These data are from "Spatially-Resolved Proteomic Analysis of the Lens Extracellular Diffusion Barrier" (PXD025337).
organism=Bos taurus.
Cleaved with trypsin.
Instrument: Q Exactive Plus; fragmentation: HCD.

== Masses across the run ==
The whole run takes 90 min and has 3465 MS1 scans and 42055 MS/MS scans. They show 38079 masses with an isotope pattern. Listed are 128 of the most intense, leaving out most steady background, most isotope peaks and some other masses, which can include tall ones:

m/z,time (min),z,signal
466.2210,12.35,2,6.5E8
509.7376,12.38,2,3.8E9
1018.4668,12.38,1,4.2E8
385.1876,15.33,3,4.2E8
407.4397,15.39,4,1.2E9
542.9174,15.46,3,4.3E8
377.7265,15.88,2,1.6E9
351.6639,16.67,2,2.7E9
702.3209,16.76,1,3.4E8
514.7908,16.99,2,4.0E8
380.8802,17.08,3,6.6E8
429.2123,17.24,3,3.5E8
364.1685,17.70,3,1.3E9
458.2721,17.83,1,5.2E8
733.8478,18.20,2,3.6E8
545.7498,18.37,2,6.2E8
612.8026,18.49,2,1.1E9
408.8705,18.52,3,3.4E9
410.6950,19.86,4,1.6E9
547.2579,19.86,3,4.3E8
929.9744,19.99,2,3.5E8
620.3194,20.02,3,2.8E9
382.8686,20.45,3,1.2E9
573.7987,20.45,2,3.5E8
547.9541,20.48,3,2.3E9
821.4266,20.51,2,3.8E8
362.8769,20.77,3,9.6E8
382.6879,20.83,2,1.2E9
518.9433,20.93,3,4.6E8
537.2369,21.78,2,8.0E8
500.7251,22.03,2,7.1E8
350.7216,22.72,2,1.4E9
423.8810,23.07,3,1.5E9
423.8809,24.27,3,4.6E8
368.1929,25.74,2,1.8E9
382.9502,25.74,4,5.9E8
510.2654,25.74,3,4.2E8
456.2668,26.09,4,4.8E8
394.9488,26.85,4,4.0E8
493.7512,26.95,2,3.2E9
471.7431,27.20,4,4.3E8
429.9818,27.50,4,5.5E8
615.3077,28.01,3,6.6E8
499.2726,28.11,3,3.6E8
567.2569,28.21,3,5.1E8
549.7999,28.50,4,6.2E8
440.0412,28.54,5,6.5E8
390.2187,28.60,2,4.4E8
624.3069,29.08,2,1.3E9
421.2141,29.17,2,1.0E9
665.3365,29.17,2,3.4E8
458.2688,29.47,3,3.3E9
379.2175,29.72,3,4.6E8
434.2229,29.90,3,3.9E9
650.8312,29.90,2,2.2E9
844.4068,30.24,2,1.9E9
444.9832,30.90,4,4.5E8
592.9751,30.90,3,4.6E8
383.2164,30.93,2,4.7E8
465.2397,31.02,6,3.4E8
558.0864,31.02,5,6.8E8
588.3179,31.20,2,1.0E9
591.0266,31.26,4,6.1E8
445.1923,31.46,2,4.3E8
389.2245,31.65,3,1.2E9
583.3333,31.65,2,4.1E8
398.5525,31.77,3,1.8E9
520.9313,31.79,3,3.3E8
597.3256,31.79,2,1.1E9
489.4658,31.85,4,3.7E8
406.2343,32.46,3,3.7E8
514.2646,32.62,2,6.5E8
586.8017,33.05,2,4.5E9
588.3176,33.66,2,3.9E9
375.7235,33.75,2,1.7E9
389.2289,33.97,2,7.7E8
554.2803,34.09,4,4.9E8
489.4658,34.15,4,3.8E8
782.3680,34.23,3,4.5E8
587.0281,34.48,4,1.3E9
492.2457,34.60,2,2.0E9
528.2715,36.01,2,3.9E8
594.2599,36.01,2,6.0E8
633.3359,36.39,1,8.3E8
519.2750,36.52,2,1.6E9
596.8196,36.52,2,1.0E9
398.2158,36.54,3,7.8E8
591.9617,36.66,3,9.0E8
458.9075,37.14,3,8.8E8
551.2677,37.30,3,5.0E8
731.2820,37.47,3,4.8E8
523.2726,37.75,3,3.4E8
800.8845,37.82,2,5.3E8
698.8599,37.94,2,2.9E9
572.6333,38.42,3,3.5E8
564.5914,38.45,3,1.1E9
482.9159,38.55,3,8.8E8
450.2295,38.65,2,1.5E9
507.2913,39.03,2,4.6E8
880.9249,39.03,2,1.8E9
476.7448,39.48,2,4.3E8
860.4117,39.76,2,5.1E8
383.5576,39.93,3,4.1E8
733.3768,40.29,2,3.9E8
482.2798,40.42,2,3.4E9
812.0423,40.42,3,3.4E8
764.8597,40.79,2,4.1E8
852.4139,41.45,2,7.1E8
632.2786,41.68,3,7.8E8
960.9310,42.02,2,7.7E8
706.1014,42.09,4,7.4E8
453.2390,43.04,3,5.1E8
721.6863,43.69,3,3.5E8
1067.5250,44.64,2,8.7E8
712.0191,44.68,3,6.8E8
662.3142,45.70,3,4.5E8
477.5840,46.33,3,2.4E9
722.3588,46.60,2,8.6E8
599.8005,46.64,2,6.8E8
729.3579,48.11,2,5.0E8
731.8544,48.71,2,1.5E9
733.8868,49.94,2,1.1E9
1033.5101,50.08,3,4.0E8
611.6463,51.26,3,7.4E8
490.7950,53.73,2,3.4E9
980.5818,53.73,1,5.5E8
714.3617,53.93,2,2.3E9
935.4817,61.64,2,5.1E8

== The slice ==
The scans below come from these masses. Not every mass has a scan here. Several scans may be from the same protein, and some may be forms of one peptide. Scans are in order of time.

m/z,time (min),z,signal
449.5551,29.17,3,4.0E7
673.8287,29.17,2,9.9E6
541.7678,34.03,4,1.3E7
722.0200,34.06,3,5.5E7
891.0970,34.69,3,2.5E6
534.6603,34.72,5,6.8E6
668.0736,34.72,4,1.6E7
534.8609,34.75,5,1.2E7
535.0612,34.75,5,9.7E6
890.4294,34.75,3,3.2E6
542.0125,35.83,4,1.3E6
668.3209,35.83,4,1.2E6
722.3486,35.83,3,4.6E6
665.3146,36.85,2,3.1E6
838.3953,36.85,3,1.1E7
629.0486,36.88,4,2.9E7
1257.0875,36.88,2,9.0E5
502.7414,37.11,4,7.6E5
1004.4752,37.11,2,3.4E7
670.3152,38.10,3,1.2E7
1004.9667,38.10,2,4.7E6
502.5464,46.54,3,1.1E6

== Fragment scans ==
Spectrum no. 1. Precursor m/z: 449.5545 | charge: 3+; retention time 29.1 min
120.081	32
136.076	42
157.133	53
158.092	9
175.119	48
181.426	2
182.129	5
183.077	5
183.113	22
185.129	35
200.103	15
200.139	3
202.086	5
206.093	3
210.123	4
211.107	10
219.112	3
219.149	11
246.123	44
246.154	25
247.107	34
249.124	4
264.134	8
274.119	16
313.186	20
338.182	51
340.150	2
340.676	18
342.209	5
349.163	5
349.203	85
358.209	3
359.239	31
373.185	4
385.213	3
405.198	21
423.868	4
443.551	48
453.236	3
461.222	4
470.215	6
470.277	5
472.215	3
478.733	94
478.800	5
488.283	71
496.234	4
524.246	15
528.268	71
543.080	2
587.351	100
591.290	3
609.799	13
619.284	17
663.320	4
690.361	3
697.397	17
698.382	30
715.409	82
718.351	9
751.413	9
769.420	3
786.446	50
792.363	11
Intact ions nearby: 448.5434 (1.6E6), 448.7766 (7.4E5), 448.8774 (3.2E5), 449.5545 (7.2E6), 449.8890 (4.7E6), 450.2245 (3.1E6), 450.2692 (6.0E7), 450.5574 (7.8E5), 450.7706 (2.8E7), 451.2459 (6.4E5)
Peaks accounted for: 478.733 is y7^2, 528.268 is y8^2, 338.182 is y2, 175.119 is y1, 443.551 is parent-18^3, 136.076 is Imm-Y, 120.081 is Imm-F, 405.198 is y6^2, 340.676 is y5^2, 274.119 is b2-18, 524.246 is y4, 609.799 is y9^2, 792.363 is y6-17, 158.092 is y1-17, 264.134 is a2, 470.215 is y7-17^2, 663.320 is y5-17, 373.185 is b3-18, 496.234 is b8-18^2, 472.215 is internal-ERGE
Suggested sequence: QYVFERGEYR
How sure: secure
Other possibilities: nothing close
Protein: Beta-crystallin B3 (CRYBB3, P19141)
Probable second peptide in the scan: LAQVELAR (2+), giving 185.129 is b2, 246.154 is y2, 313.186 is b3, 359.239 is y3, 488.283 is y4, 587.351 is y5, 715.409 is y6, 786.446 is y7

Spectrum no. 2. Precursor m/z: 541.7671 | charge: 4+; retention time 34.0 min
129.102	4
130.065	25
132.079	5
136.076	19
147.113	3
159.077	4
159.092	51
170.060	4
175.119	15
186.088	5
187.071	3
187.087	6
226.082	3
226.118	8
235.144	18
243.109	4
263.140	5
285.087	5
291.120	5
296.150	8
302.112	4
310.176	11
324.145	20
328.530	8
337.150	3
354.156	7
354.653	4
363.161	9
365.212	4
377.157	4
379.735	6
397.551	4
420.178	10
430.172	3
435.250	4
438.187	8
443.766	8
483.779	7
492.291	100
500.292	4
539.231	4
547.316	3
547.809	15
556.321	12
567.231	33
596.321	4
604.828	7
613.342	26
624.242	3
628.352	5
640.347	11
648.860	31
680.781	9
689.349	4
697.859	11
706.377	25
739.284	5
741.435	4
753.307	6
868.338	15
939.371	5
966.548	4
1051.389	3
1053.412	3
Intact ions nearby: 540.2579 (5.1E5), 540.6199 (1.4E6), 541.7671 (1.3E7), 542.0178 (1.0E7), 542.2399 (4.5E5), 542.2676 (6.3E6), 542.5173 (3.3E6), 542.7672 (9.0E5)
Peaks accounted for: 492.291 is y8^2, 159.092 is Imm-W, 567.231 is b4, 648.860 is y11^2, 613.342 is y10^2, 706.377 is y12^2, 324.145 is b2, 547.809 is y9-17^2, 175.119 is y1, 868.338 is b6, 556.321 is y9^2, 640.347 is y11-17^2, 697.859 is y12-17^2, 420.178 is b3-18, 438.187 is b3, 296.150 is a2, 328.530 is y8^3, 443.766 is y7^2, 226.118 is internal-QP, 483.779 is y8-17^2, 604.828 is y10-17^2, 753.307 is b5, 379.735 is y6^2, 939.371 is b7, 628.352 is y5-17, 186.088 is internal-AN, 741.435 is y6-17, 500.292 is y4-17, 302.112 is internal-WD, 435.250 is y7-17^2, 966.548 is y8-17, 159.077 is internal-DA-28, 377.157 is b5^2, 243.109 is internal-NQ, 187.071 is internal-DA, 430.172 is internal-WNE, 547.316 is y9-18^2, 1053.412 is b8
Suggested sequence: HWNEWDANQPQLQSVRR
How sure: secure
Other possibilities: nothing close
Protein: Beta-crystallin B3 (CRYBB3, P19141)

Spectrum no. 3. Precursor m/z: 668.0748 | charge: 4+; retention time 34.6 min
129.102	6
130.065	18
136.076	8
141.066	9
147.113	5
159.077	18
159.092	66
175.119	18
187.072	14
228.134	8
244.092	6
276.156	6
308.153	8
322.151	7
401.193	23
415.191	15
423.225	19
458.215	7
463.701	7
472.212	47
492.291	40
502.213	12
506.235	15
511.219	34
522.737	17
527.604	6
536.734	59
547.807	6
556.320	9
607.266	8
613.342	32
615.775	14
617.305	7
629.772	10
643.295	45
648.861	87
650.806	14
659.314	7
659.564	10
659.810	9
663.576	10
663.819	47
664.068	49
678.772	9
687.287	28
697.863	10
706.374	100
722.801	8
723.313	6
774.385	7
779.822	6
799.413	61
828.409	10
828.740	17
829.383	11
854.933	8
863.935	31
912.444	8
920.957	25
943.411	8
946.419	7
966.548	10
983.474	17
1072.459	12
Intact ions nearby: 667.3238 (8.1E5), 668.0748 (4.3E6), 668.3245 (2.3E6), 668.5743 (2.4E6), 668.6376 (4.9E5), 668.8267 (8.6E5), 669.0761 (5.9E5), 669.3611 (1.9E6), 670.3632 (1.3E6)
Relative to scan 2, this peptide measures about 505.23 Da heavier. The peaks in common include scan 2's y1, y8^2, y9^2, y10^2, y11^2 and y12^2. Shifted by that mass, divided by the ion's charge: scan 2's b3 to 943.411 (b7 here), b4 to 1072.459 (b8 here), b5^2 to 629.772 (b9^2 here).
Peaks accounted for: 706.374 is y12^2, 648.861 is y11^2, 159.092 is Imm-W, 799.413 is y13^2, 536.734 is b8^2, 664.068 is parent-17^4 13C, 663.819 is parent-17^4, 472.212 is b7^2, 643.295 is b5, 492.291 is y8^2, 613.342 is y10^2, 863.935 is y14^2, 687.287 is b10^2, 920.957 is y15^2, 159.077 is a2, 175.119 is y1, 828.740 is y19^3 13C, 415.191 is b6^2, 506.235 is b4, 187.072 is b2, 1072.459 is b8, 966.548 is y8-17, 828.409 is y19^3, 697.863 is y12-17^2, 629.772 is b9^2, 663.576 is parent-18^4, 556.320 is y9^2, 678.772 is b10-17^2, 854.933 is y14-18^2, 722.801 is b11^2, 943.411 is b7, 912.444 is y15-17^2, 136.076 is Imm-Y, 463.701 is b7-17^2, 322.151 is b5^2, 547.807 is y9-17^2, 779.822 is b12^2, 244.092 is internal-NE
Suggested sequence: GEYRHWNEWDANQPQLQSVRR
How sure: secure
Other possibilities: nothing close
Protein: Beta-crystallin B3 (CRYBB3, P19141)

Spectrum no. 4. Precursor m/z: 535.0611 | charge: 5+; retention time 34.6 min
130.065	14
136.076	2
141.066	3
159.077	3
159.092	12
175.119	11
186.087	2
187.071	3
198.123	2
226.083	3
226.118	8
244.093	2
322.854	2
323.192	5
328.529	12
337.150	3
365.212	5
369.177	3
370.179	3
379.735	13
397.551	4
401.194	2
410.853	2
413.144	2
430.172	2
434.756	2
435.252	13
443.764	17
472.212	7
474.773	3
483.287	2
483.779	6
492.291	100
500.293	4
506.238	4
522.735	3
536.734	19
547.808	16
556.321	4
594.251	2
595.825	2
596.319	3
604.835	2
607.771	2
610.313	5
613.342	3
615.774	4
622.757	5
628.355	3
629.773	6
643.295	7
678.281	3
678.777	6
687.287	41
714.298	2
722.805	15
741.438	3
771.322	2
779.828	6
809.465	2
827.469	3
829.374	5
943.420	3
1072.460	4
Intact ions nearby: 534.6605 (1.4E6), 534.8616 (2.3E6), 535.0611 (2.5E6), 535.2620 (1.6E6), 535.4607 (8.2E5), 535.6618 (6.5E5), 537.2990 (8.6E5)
Peaks accounted for: 492.291 is y8^2, 687.287 is b10^2, 536.734 is b8^2, 443.764 is y7^2, 547.808 is y9-17^2, 722.805 is b11^2, 435.252 is y7-17^2, 379.735 is y6^2, 328.529 is y8^3, 159.092 is Imm-W, 175.119 is y1, 226.118 is internal-QP, 643.295 is b5, 472.212 is b7^2, 779.828 is b12^2, 629.773 is b9^2, 483.779 is y8-17^2, 678.777 is b10-17^2, 829.374 is b6, 323.192 is y5^2, 1072.460 is b8, 500.293 is y4-17, 556.321 is y9^2, 506.238 is b4, 159.077 is a2, 741.438 is y6-17, 678.281 is b10-18^2, 943.420 is b7, 187.071 is b2, 628.355 is y5-17, 613.342 is y10^2, 226.083 is internal-NE-18, 186.087 is internal-AN, 483.287 is y8-18^2, 244.093 is internal-NE, 136.076 is Imm-Y, 714.298 is b11-17^2, 434.756 is y7-18^2, 430.172 is internal-WNE, 198.123 is internal-QP-28
Suggested sequence: GEYRHWNEWDANQPQLQSVRR with an M+2 precursor
How sure: secure
Other possibilities: nothing close
Protein: Beta-crystallin B3 (CRYBB3, P19141)

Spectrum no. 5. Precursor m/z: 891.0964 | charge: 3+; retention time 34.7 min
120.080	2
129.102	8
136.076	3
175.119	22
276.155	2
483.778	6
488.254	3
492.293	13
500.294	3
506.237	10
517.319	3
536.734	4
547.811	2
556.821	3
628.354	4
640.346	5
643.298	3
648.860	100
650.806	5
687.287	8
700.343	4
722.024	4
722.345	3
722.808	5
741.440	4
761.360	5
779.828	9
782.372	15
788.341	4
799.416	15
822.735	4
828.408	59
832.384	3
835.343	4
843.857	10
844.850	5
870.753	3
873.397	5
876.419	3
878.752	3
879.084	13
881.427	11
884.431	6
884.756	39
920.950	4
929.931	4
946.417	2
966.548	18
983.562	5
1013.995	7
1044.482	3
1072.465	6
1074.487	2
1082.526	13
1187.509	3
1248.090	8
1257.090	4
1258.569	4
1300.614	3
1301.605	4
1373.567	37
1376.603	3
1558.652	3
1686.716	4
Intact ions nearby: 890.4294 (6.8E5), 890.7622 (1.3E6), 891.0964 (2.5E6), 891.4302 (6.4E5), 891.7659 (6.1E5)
Peaks accounted for: 648.860 is y11^2, 828.408 is y19^3, 884.756 is parent-17^3, 1373.567 is b10, 175.119 is y1, 966.548 is y8-17, 799.416 is y13^2, 1082.526 is y17^2, 492.293 is y8^2, 506.237 is b4, 843.857 is b13^2, 779.828 is b12^2, 687.287 is b10^2, 1248.090 is b20^2, 1013.995 is y16^2, 1072.465 is b8, 884.431 is parent-18^3, 483.778 is y8-17^2, 722.808 is b11^2, 640.346 is y11-17^2, 536.734 is b8^2, 628.354 is y5-17, 741.440 is y6-17, 835.343 is b13-17^2, 920.950 is y15^2, 1686.716 is b13, 136.076 is Imm-Y, 1558.652 is b12, 500.294 is y4-17, 643.298 is b5, 517.319 is y4, 547.811 is y9-17^2
Suggested sequence: GEYRHWNEWDANQPQLQSVRR with an M+2 precursor
How sure: secure
Other possibilities: nothing close
Protein: Beta-crystallin B3 (CRYBB3, P19141)

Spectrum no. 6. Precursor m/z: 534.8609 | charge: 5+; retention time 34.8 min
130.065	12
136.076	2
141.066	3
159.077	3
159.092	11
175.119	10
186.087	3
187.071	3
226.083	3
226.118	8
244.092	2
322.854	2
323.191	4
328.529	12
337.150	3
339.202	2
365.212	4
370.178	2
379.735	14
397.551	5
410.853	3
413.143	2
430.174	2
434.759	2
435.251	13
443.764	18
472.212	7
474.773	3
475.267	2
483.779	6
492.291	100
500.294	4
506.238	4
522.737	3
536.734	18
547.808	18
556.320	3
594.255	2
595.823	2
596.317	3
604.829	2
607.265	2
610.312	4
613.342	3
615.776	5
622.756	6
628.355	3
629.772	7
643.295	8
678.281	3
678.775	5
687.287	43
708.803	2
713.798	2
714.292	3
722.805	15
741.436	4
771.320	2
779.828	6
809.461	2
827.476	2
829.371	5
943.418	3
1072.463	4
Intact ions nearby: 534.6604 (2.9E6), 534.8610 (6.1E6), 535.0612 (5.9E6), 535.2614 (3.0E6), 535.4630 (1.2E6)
Peaks accounted for: 492.291 is y8^2, 687.287 is b10^2, 443.764 is y7^2, 536.734 is b8^2, 547.808 is y9-17^2, 722.805 is b11^2, 379.735 is y6^2, 435.251 is y7-17^2, 328.529 is y8^3, 159.092 is Imm-W, 175.119 is y1, 643.295 is b5, 226.118 is internal-QP, 472.212 is b7^2, 629.772 is b9^2, 483.779 is y8-17^2, 779.828 is b12^2, 678.775 is b10-17^2, 829.371 is b6, 500.294 is y4-17, 1072.463 is b8, 323.191 is y5^2, 741.436 is y6-17, 506.238 is b4, 556.320 is y9^2, 628.355 is y5-17, 943.418 is b7, 159.077 is a2, 187.071 is b2, 678.281 is b10-18^2, 226.083 is internal-NE-18, 613.342 is y10^2, 186.087 is internal-AN, 714.292 is b11-17^2, 604.829 is y10-17^2, 244.092 is internal-NE, 434.759 is y7-18^2, 771.320 is b12-17^2, 430.174 is internal-WNE, 713.798 is b11-18^2, 136.076 is Imm-Y, 339.202 is internal-PQL
Suggested sequence: GEYRHWNEWDANQPQLQSVRR with an M+1 precursor
How sure: secure
Other possibilities: nothing close
Protein: Beta-crystallin B3 (CRYBB3, P19141)

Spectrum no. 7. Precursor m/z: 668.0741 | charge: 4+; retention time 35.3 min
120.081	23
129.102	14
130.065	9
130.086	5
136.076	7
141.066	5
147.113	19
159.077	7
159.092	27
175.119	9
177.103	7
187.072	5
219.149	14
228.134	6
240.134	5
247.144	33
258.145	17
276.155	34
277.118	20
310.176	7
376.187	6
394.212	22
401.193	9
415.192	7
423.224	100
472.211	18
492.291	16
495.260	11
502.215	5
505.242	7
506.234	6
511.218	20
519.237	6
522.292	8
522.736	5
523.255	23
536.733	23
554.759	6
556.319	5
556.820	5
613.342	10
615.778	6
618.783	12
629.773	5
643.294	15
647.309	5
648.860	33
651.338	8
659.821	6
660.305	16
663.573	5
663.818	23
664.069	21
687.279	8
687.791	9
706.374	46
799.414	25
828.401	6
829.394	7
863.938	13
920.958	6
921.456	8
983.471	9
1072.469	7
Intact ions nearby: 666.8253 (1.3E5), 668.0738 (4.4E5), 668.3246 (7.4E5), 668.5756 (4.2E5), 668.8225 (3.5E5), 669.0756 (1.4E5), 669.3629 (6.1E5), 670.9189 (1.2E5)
The same precursor as scan 3. Shared peaks include scan 3's y9^2, y10^2, y11^2, y12^2, y13^2, y14^2, y15^2 and y19^3.
Peaks accounted for: 706.374 is y12^2, 648.860 is y11^2, 159.092 is Imm-W, 799.414 is y13^2, 536.733 is b8^2, 663.818 is parent-17^4, 664.069 is parent-17^4 13C, 472.211 is b7^2, 492.291 is y8^2, 643.294 is b5, 863.938 is y14^2, 613.342 is y10^2, 175.119 is y1, 921.456 is y15^2 13C, 136.076 is Imm-Y, 415.192 is b6^2, 159.077 is a2, 1072.469 is b8, 920.958 is y15^2, 506.234 is b4, 828.401 is y19^3, 663.573 is parent-18^4, 629.773 is b9^2, 187.072 is b2, 556.820 is y9^2 13C, 556.319 is y9^2
Suggested sequence: GEYRHWNEWDANQPQLQSVRR
How sure: secure
Other possibilities: nothing close
Protein: Beta-crystallin B3 (CRYBB3, P19141)

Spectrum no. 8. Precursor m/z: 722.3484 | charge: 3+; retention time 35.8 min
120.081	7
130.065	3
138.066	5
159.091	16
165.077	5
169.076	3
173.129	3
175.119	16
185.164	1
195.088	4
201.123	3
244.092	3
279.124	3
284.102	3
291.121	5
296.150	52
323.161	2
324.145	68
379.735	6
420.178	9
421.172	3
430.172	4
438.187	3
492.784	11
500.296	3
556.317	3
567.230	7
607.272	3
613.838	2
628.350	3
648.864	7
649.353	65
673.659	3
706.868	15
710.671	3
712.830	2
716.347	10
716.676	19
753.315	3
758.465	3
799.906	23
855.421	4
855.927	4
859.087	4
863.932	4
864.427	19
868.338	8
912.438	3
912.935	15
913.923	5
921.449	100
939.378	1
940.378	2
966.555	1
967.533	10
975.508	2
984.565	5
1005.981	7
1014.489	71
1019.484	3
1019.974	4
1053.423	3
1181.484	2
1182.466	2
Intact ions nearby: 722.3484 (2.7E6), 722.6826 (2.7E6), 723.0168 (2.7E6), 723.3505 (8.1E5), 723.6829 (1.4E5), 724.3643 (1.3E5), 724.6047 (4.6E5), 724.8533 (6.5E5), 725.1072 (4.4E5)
Against scan 2, this peptide measures about 0.98 Da heavier. The peaks in common include scan 2's b3, b4, b5, b6, b7, b8, y1 and y6^2. Moved by the same mass, divided by the ion's charge: that scan's y8^2 to 492.784, y10^2 to 613.838, y11^2 to 649.353, y12^2 to 706.868.
Peaks accounted for: 921.449 is y15^2, 1014.489 is y16^2, 324.145 is b2, 649.353 is y11^2, 296.150 is a2, 799.906 is y13^2, 716.676 is parent-17^3, 864.427 is y14^2, 159.091 is Imm-W, 175.119 is y1, 912.935 is y15-17^2, 706.868 is y12^2, 492.784 is y8^2, 967.533 is y8-17, 716.347 is parent-18^3, 420.178 is b3-18, 868.338 is b6, 1005.981 is y16-17^2, 567.230 is b4, 379.735 is y6^2, 984.565 is y8, 855.927 is y14-17^2, 430.172 is internal-WNE, 855.421 is y14-18^2, 438.187 is b3, 500.296 is y4-17, 1053.423 is b8, 753.315 is b5, 628.350 is y5-17, 912.438 is y15-18^2, 758.465 is y6, 244.092 is internal-NE, 1181.484 is b9, 613.838 is y10^2, 940.378 is b7 13C, 939.378 is b7, 966.555 is y8-18
Suggested sequence: HWNEWDANQPQ[+0.9840]LQSVRR
How sure: probable
Other possibilities: nothing close
Protein: Beta-crystallin B3 (CRYBB3, P19141)

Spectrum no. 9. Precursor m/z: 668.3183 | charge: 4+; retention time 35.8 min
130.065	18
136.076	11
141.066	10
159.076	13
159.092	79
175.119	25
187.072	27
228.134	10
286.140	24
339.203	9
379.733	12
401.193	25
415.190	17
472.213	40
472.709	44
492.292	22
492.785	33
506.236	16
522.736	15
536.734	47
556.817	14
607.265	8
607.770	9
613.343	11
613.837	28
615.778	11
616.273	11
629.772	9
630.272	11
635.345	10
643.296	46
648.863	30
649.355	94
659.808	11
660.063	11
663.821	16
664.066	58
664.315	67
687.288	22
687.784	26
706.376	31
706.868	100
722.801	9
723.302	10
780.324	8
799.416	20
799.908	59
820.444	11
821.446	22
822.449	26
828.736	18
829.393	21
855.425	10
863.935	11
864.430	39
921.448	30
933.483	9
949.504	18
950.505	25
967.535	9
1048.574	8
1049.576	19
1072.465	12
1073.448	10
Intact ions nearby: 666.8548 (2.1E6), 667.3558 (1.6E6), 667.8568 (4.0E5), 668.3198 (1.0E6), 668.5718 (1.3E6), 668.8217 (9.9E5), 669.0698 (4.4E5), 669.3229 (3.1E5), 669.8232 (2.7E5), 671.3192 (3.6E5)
Against scan 3, this peptide measures about 0.97 Da heavier. Recurring here: that scan's b6^2, b7^2, b8, b8^2, b9^2, b10^2, b11^2 and y1. Moved by the same mass, divided by the ion's charge: scan 3's y8^2 to 492.785, y9^2 to 556.817, y10^2 to 613.837, y11^2 to 649.355, y12^2 to 706.868.
Peaks accounted for: 706.868 is y12^2, 649.355 is y11^2, 159.092 is Imm-W, 664.315 is parent-17^4 13C, 799.908 is y13^2, 664.066 is parent-17^4, 536.734 is b8^2, 643.296 is b5, 472.213 is b7^2, 864.430 is y14^2, 492.785 is y8^2, 921.448 is y15^2, 613.837 is y10^2, 187.072 is b2, 687.784 is b10^2 13C, 175.119 is y1, 687.288 is b10^2, 828.736 is y19^3, 415.190 is b6^2, 506.236 is b4, 663.821 is parent-18^4, 556.817 is y9^2, 159.076 is a2, 379.733 is y6^2, 1072.465 is b8, 136.076 is Imm-Y, 630.272 is b9^2 13C, 855.425 is y14-18^2, 723.302 is b11^2 13C, 967.535 is y8-17, 722.801 is b11^2, 629.772 is b9^2
Suggested sequence: GEYRHWNEWDANQPQ[+0.9840]LQSVRR
How sure: uncertain
Other possibilities: GEYRHWNEWDANQPQLQ[+0.9840]SVRR [outside chance]; GEYRHWNEWDAN[+0.9840]QPQLQSVRR [outside chance]; GEYRHWNEWDANQ[+0.9840]PQLQSVRR [outside chance]
These differ only in where the modification sits.
Protein: Beta-crystallin B3 (CRYBB3, P19141)

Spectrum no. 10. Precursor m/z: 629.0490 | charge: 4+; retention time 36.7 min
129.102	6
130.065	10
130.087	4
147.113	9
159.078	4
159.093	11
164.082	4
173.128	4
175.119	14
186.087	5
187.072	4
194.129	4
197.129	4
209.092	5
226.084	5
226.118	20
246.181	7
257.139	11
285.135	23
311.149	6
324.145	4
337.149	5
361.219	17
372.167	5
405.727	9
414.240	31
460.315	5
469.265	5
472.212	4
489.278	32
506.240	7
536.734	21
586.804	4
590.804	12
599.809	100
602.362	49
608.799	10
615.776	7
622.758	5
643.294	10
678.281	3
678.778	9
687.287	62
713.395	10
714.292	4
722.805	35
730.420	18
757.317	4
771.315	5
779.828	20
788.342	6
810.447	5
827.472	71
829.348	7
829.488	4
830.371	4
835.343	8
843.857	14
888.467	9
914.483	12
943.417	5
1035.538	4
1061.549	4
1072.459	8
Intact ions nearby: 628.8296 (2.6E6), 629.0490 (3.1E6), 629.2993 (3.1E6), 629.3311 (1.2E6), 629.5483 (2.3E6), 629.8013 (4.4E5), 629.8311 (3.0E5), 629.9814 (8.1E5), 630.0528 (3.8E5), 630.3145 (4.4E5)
Compared with scan 7, the neutral mass is about 156.10 Da lighter. The peaks in common include scan 7's b2, b4, b5, b7^2, b8, b8^2 and y1. Shifted by that mass, divided by the ion's charge: scan 7's y8^2 to 414.240 (y7^2 here).
Peaks accounted for: 827.472 is y7, 687.287 is b10^2, 602.362 is y5, 722.805 is b11^2, 489.278 is y4, 414.240 is y7^2, 536.734 is b8^2, 779.828 is b12^2, 226.118 is internal-QP, 730.420 is y6, 361.219 is y3, 175.119 is y1, 843.857 is b13^2, 159.093 is Imm-W, 713.395 is y6-17, 643.294 is b5, 678.778 is b10-17^2, 405.727 is y7-17^2, 835.343 is b13-17^2, 1072.459 is b8, 506.240 is b4, 771.315 is b12-17^2, 186.087 is internal-AN, 810.447 is y7-17, 943.417 is b7, 469.265 is y8-18^2, 472.212 is b7^2, 324.145 is internal-HW, 159.078 is a2, 714.292 is b11-17^2, 187.072 is b2, 678.281 is b10-18^2
Suggested sequence: GEYRHWNEWDANQPQLQSVR
How sure: secure
Other possibilities: nothing close
Protein: Beta-crystallin B3 (CRYBB3, P19141)

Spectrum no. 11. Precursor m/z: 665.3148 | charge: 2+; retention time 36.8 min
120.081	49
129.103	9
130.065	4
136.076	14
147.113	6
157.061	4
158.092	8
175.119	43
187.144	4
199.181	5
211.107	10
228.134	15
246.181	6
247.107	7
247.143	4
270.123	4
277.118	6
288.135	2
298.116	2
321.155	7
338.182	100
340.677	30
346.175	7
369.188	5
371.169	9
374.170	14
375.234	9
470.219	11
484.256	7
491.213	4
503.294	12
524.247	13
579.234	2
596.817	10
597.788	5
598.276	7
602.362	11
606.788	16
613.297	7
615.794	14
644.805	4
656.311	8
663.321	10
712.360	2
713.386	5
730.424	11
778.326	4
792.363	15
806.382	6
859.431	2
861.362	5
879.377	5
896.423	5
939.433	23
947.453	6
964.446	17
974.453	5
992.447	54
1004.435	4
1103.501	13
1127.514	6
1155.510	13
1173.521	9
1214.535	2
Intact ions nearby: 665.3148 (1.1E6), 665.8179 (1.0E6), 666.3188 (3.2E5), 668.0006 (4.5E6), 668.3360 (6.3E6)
Compared with scan 1, the neutral mass is about 17.03 Da lighter. Recurring here: scan 1's y1, y2, y4 and y5^2.
Peaks accounted for: 338.182 is y2, 992.447 is b8, 120.081 is Imm-F, 175.119 is y1, 340.677 is y5^2, 939.433 is y7-17, 964.446 is a8, 792.363 is y6-17, 136.076 is Imm-Y, 374.170 is b3, 1155.510 is b9, 524.247 is y4, 470.219 is y7-17^2, 663.321 is y5-17, 158.092 is y1-17, 656.311 is parent-18^2, 247.107 is a2, 346.175 is a3, 321.155 is y2-17, 806.382 is b6, 1127.514 is a9, 277.118 is internal-FE, 247.143 is internal-VF
Suggested sequence: [-17.0265]-QYVFERGEYR
How sure: secure
Other possibilities: nothing close
Protein: Beta-crystallin B3 (CRYBB3, P19141)

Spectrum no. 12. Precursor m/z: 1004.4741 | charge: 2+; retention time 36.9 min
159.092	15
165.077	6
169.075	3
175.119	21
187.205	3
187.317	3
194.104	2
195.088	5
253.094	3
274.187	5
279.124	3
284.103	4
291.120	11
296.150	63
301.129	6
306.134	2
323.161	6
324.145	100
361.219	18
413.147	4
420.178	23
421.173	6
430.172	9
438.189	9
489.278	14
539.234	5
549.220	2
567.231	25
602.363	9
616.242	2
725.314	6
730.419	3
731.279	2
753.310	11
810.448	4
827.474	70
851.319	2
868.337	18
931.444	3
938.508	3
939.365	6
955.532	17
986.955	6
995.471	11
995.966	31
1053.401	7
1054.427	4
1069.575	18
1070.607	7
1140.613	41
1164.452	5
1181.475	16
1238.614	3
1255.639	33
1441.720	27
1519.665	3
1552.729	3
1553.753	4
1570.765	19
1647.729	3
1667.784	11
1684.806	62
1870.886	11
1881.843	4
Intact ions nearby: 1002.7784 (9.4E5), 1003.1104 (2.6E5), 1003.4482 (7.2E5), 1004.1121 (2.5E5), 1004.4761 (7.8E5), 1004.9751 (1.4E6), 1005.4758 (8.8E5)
Against scan 2, the neutral mass is about 156.11 Da lighter. The peaks in common include that scan's b2, b3, b4, b5, b6 and y1.
Peaks accounted for: 324.145 is b2, 827.474 is y7, 296.150 is a2, 1684.806 is y14, 1140.613 is y10, 1255.639 is y11, 995.966 is parent-17^2, 1441.720 is y12, 567.231 is b4, 420.178 is b3-18, 175.119 is y1, 1570.765 is y13, 868.337 is b6, 1069.575 is y9, 361.219 is y3, 955.532 is y8, 1181.475 is b9, 159.092 is Imm-W, 489.278 is y4, 995.471 is parent-18^2, 753.310 is b5, 1870.886 is y15, 1667.784 is y14-17, 438.189 is b3, 602.363 is y5, 430.172 is internal-WNE, 725.314 is a5, 301.129 is internal-WN, 539.234 is a4, 274.187 is y2, 1164.452 is b9-17, 810.448 is y7-17, 1519.665 is b12, 730.419 is y6, 1238.614 is y11-17, 1647.729 is b13, 938.508 is y8-17, 306.134 is b2-18, 549.220 is b4-18
Suggested sequence: HWNEWDANQPQLQSVR
How sure: secure
Other possibilities: nothing close
Protein: Beta-crystallin B3 (CRYBB3, P19141)

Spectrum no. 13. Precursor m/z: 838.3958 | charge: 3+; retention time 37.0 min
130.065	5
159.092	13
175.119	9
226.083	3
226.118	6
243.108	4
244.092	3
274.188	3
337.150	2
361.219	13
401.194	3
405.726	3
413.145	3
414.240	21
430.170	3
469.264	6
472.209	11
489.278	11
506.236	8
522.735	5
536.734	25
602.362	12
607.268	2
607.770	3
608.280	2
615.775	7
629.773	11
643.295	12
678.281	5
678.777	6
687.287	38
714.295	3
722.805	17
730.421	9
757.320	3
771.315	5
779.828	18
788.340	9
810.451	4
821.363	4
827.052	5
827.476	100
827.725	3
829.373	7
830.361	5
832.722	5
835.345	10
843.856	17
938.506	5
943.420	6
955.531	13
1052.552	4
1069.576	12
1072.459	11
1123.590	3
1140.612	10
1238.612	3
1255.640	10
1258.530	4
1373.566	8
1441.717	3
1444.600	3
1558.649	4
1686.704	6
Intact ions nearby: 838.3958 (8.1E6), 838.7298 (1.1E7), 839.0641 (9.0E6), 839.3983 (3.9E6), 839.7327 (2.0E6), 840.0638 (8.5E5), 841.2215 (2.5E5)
The same neutral mass as scan 10, at another charge and at about the same time. The peaks in common include that scan's b13^2, y1, y3, y4, y5, y6, y7 and y7^2.
Peaks accounted for: 827.476 is y7, 687.287 is b10^2, 536.734 is b8^2, 414.240 is y7^2, 779.828 is b12^2, 843.856 is b13^2, 722.805 is b11^2, 361.219 is y3, 159.092 is Imm-W, 955.531 is y8, 643.295 is b5, 1069.576 is y9, 602.362 is y5, 489.278 is y4, 1072.459 is b8, 472.209 is b7^2, 629.773 is b9^2, 1140.612 is y10, 1255.640 is y11, 835.345 is b13-17^2, 175.119 is y1, 730.421 is y6, 1373.566 is b10, 506.236 is b4, 829.373 is b6, 469.264 is y8-18^2, 678.777 is b10-17^2, 226.118 is internal-QP, 1686.704 is b13, 943.420 is b7, 938.506 is y8-17, 771.315 is b12-17^2, 678.281 is b10-18^2, 832.722 is parent-17^3, 1258.530 is b9, 1558.649 is b12, 810.451 is y7-17, 243.108 is internal-NQ, 1052.552 is y9-17, 1238.612 is y11-17, 1444.600 is b11, 1123.590 is y10-17, 244.092 is internal-NE, 274.188 is y2, 226.083 is internal-NE-18, 430.170 is internal-WNE, 714.295 is b11-17^2, 405.726 is y7-17^2, 1441.717 is y12
Suggested sequence: GEYRHWNEWDANQPQLQSVR
How sure: secure
Other possibilities: nothing close
Protein: Beta-crystallin B3 (CRYBB3, P19141)

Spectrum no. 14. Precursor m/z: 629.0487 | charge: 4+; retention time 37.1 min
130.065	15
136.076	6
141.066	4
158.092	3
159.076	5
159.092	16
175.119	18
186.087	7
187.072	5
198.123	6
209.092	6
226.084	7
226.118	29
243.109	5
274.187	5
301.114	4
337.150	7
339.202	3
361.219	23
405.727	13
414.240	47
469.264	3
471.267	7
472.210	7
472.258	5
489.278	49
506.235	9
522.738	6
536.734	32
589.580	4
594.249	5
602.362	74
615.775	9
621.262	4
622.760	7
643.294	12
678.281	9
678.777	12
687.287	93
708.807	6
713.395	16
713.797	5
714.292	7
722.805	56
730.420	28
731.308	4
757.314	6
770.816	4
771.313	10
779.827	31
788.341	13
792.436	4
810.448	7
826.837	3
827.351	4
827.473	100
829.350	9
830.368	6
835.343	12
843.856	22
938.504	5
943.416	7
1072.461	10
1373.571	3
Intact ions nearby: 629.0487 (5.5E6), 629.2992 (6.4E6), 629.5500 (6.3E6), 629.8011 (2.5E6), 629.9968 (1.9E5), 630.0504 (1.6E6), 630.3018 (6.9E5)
Same neutral mass as scan 13, in a different charge state and at about the same time. The peaks in common include scan 13's y1, y2, y3, y4, y5, y6, y7 and y7^2.
Peaks accounted for: 827.473 is y7, 687.287 is b10^2, 602.362 is y5, 722.805 is b11^2, 489.278 is y4, 414.240 is y7^2, 536.734 is b8^2, 779.827 is b12^2, 226.118 is internal-QP, 730.420 is y6, 361.219 is y3, 843.856 is b13^2, 175.119 is y1, 159.092 is Imm-W, 713.395 is y6-17, 405.727 is y7-17^2, 643.294 is b5, 678.777 is b10-17^2, 835.343 is b13-17^2, 1072.461 is b8, 771.313 is b12-17^2, 506.235 is b4, 678.281 is b10-18^2, 472.210 is b7^2, 471.267 is y4-18, 186.087 is internal-AN, 943.416 is b7, 810.448 is y7-17, 714.292 is b11-17^2, 136.076 is Imm-Y, 198.123 is internal-QP-28, 243.109 is internal-NQ, 187.072 is b2, 713.797 is b11-18^2, 938.504 is y8-17, 159.076 is a2, 274.187 is y2, 621.262 is b9-17^2, 301.114 is internal-DAN, 770.816 is b12-18^2, 1373.571 is b10, 469.264 is y8-18^2, 339.202 is internal-PQL, 158.092 is y1-17
Suggested sequence: GEYRHWNEWDANQPQLQSVR
How sure: secure
Other possibilities: nothing close
Protein: Beta-crystallin B3 (CRYBB3, P19141)

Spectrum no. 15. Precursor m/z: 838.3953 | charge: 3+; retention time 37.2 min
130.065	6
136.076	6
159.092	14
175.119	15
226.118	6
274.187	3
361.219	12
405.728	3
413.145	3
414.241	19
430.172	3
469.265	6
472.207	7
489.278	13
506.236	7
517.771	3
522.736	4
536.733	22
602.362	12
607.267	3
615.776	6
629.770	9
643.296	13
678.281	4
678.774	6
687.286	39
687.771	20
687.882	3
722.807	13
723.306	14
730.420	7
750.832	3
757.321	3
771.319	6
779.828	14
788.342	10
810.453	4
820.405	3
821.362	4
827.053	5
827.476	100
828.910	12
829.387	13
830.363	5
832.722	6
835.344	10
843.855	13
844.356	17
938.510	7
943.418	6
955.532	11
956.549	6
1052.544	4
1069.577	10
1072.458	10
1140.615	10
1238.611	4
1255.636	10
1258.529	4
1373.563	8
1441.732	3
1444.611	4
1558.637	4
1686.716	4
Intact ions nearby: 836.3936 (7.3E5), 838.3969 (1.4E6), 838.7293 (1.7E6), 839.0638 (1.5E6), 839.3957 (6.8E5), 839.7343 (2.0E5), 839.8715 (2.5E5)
The same precursor as scan 13 and at about the same time. Shared peaks include scan 13's y6, y7, y7^2, y8, y9, y10, y11 and y12.
Peaks accounted for: 827.476 is y7, 687.286 is b10^2, 536.733 is b8^2, 414.241 is y7^2, 844.356 is b13^2 13C, 175.119 is y1, 779.828 is b12^2, 159.092 is Imm-W, 723.306 is b11^2 13C, 722.807 is b11^2, 643.296 is b5, 843.855 is b13^2, 489.278 is y4, 361.219 is y3, 602.362 is y5, 955.532 is y8, 835.344 is b13-17^2, 1069.577 is y9, 1140.615 is y10, 1255.636 is y11, 1072.458 is b8, 629.770 is b9^2, 1373.563 is b10, 730.420 is y6, 506.236 is b4, 938.510 is y8-17, 472.207 is b7^2, 943.418 is b7, 832.722 is parent-17^3, 771.319 is b12-17^2, 678.774 is b10-17^2, 469.265 is y8-18^2, 136.076 is Imm-Y, 226.118 is internal-QP, 810.453 is y7-17, 1444.611 is b11, 1052.544 is y9-17, 1686.716 is b13, 1558.637 is b12, 678.281 is b10-18^2, 1238.611 is y11-17, 1258.529 is b9, 274.187 is y2, 1441.732 is y12, 430.172 is internal-WNE, 405.728 is y7-17^2
Suggested sequence: GEYRHWNEWDANQPQLQSVR
How sure: secure
Other possibilities: nothing close
Protein: Beta-crystallin B3 (CRYBB3, P19141)

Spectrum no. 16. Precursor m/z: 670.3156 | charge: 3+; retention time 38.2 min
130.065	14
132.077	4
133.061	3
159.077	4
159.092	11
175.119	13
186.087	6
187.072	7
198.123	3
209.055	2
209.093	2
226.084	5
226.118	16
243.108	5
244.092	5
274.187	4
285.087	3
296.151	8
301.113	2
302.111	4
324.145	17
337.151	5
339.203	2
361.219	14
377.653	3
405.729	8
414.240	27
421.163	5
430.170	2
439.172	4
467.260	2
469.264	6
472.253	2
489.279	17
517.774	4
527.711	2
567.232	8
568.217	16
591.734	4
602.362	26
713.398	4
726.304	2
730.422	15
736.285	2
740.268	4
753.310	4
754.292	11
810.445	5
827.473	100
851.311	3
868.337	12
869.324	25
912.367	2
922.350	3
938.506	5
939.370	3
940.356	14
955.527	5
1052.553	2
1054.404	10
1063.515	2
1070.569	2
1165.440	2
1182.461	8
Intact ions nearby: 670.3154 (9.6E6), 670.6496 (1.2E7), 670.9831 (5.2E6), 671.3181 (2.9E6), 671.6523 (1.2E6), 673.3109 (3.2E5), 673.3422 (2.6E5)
Compared with scan 12, the neutral mass is about 0.99 Da heavier. Recurring here: that scan's y1, y2, y3, y4, y5, y6, y7 and y8. Shifted by that mass: scan 12's b3 to 439.172, b4 to 568.217, b5 to 754.292, b6 to 869.324, b9 to 1182.461.
Peaks accounted for: 827.473 is y7, 414.240 is y7^2, 602.362 is y5, 869.324 is b6, 324.145 is b2, 489.279 is y4, 226.118 is internal-QP, 568.217 is b4, 730.422 is y6, 361.219 is y3, 940.356 is b7, 175.119 is y1, 159.092 is Imm-W, 754.292 is b5, 1054.404 is b8, 405.729 is y7-17^2, 1182.461 is b9, 296.151 is a2, 187.072 is internal-DA, 186.087 is internal-AN, 469.264 is y8-18^2, 243.108 is internal-NQ, 955.527 is y8, 938.506 is y8-17, 421.163 is b3-18, 810.445 is y7-17, 274.187 is y2, 591.734 is b9^2, 713.398 is y6-17, 159.077 is internal-DA-28, 439.172 is b3, 302.111 is internal-WN[+0.9840], 198.123 is internal-QP-28, 851.311 is b6-18, 377.653 is b5^2, 922.350 is b7-18, 736.285 is b5-18, 1165.440 is b9-17, 726.304 is a5, 467.260 is internal-QPQL, 339.203 is internal-PQL, 1052.553 is y9-17, 472.253 is y4-17, 301.113 is internal-DAN, 912.367 is a7, 527.711 is b8^2
Suggested sequence: HWN[+0.9840]EWDANQPQLQSVR
How sure: secure
Other possibilities: nothing close
Protein: Beta-crystallin B3 (CRYBB3, P19141)

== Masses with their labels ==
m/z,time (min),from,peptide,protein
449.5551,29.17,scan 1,QYVFERGEYR,CRYBB3
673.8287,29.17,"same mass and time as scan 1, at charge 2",QYVFERGEYR,CRYBB3
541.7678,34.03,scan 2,HWNEWDANQPQLQSVRR,CRYBB3
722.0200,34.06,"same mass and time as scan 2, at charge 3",HWNEWDANQPQLQSVRR,CRYBB3
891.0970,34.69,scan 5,GEYRHWNEWDANQPQLQSVRR with an M+2 precursor,CRYBB3
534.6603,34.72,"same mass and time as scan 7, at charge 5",GEYRHWNEWDANQPQLQSVRR,CRYBB3
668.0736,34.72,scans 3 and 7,GEYRHWNEWDANQPQLQSVRR,CRYBB3
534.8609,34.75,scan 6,GEYRHWNEWDANQPQLQSVRR with an M+1 precursor,CRYBB3
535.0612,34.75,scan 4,GEYRHWNEWDANQPQLQSVRR with an M+2 precursor,CRYBB3
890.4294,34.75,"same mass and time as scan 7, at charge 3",GEYRHWNEWDANQPQLQSVRR,CRYBB3
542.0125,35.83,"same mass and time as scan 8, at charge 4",HWNEWDANQPQ[+0.9840]LQSVRR,CRYBB3
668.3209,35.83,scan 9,GEYRHWNEWDANQPQ[+0.9840]LQSVRR (site uncertain),CRYBB3
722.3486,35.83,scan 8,HWNEWDANQPQ[+0.9840]LQSVRR,CRYBB3
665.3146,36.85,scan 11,[-17.0265]-QYVFERGEYR,CRYBB3
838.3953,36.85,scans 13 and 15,GEYRHWNEWDANQPQLQSVR,CRYBB3
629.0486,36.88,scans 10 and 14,GEYRHWNEWDANQPQLQSVR,CRYBB3
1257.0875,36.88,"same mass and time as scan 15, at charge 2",GEYRHWNEWDANQPQLQSVR,CRYBB3
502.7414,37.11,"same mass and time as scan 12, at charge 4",HWNEWDANQPQLQSVR,CRYBB3
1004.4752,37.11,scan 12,HWNEWDANQPQLQSVR,CRYBB3
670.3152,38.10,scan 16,HWN[+0.9840]EWDANQPQLQSVR,CRYBB3
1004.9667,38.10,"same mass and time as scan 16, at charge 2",HWN[+0.9840]EWDANQPQLQSVR,CRYBB3
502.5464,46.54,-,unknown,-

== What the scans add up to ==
- Scans 1, 2, 3, 4, 5, 6, 7, 8, 9, 10, 11, 12, 13, 14, 15 and 16: 5 peptides of Beta-crystallin B3 (CRYBB3, P19141). These scans cover residues 170-196 of its 211 residues.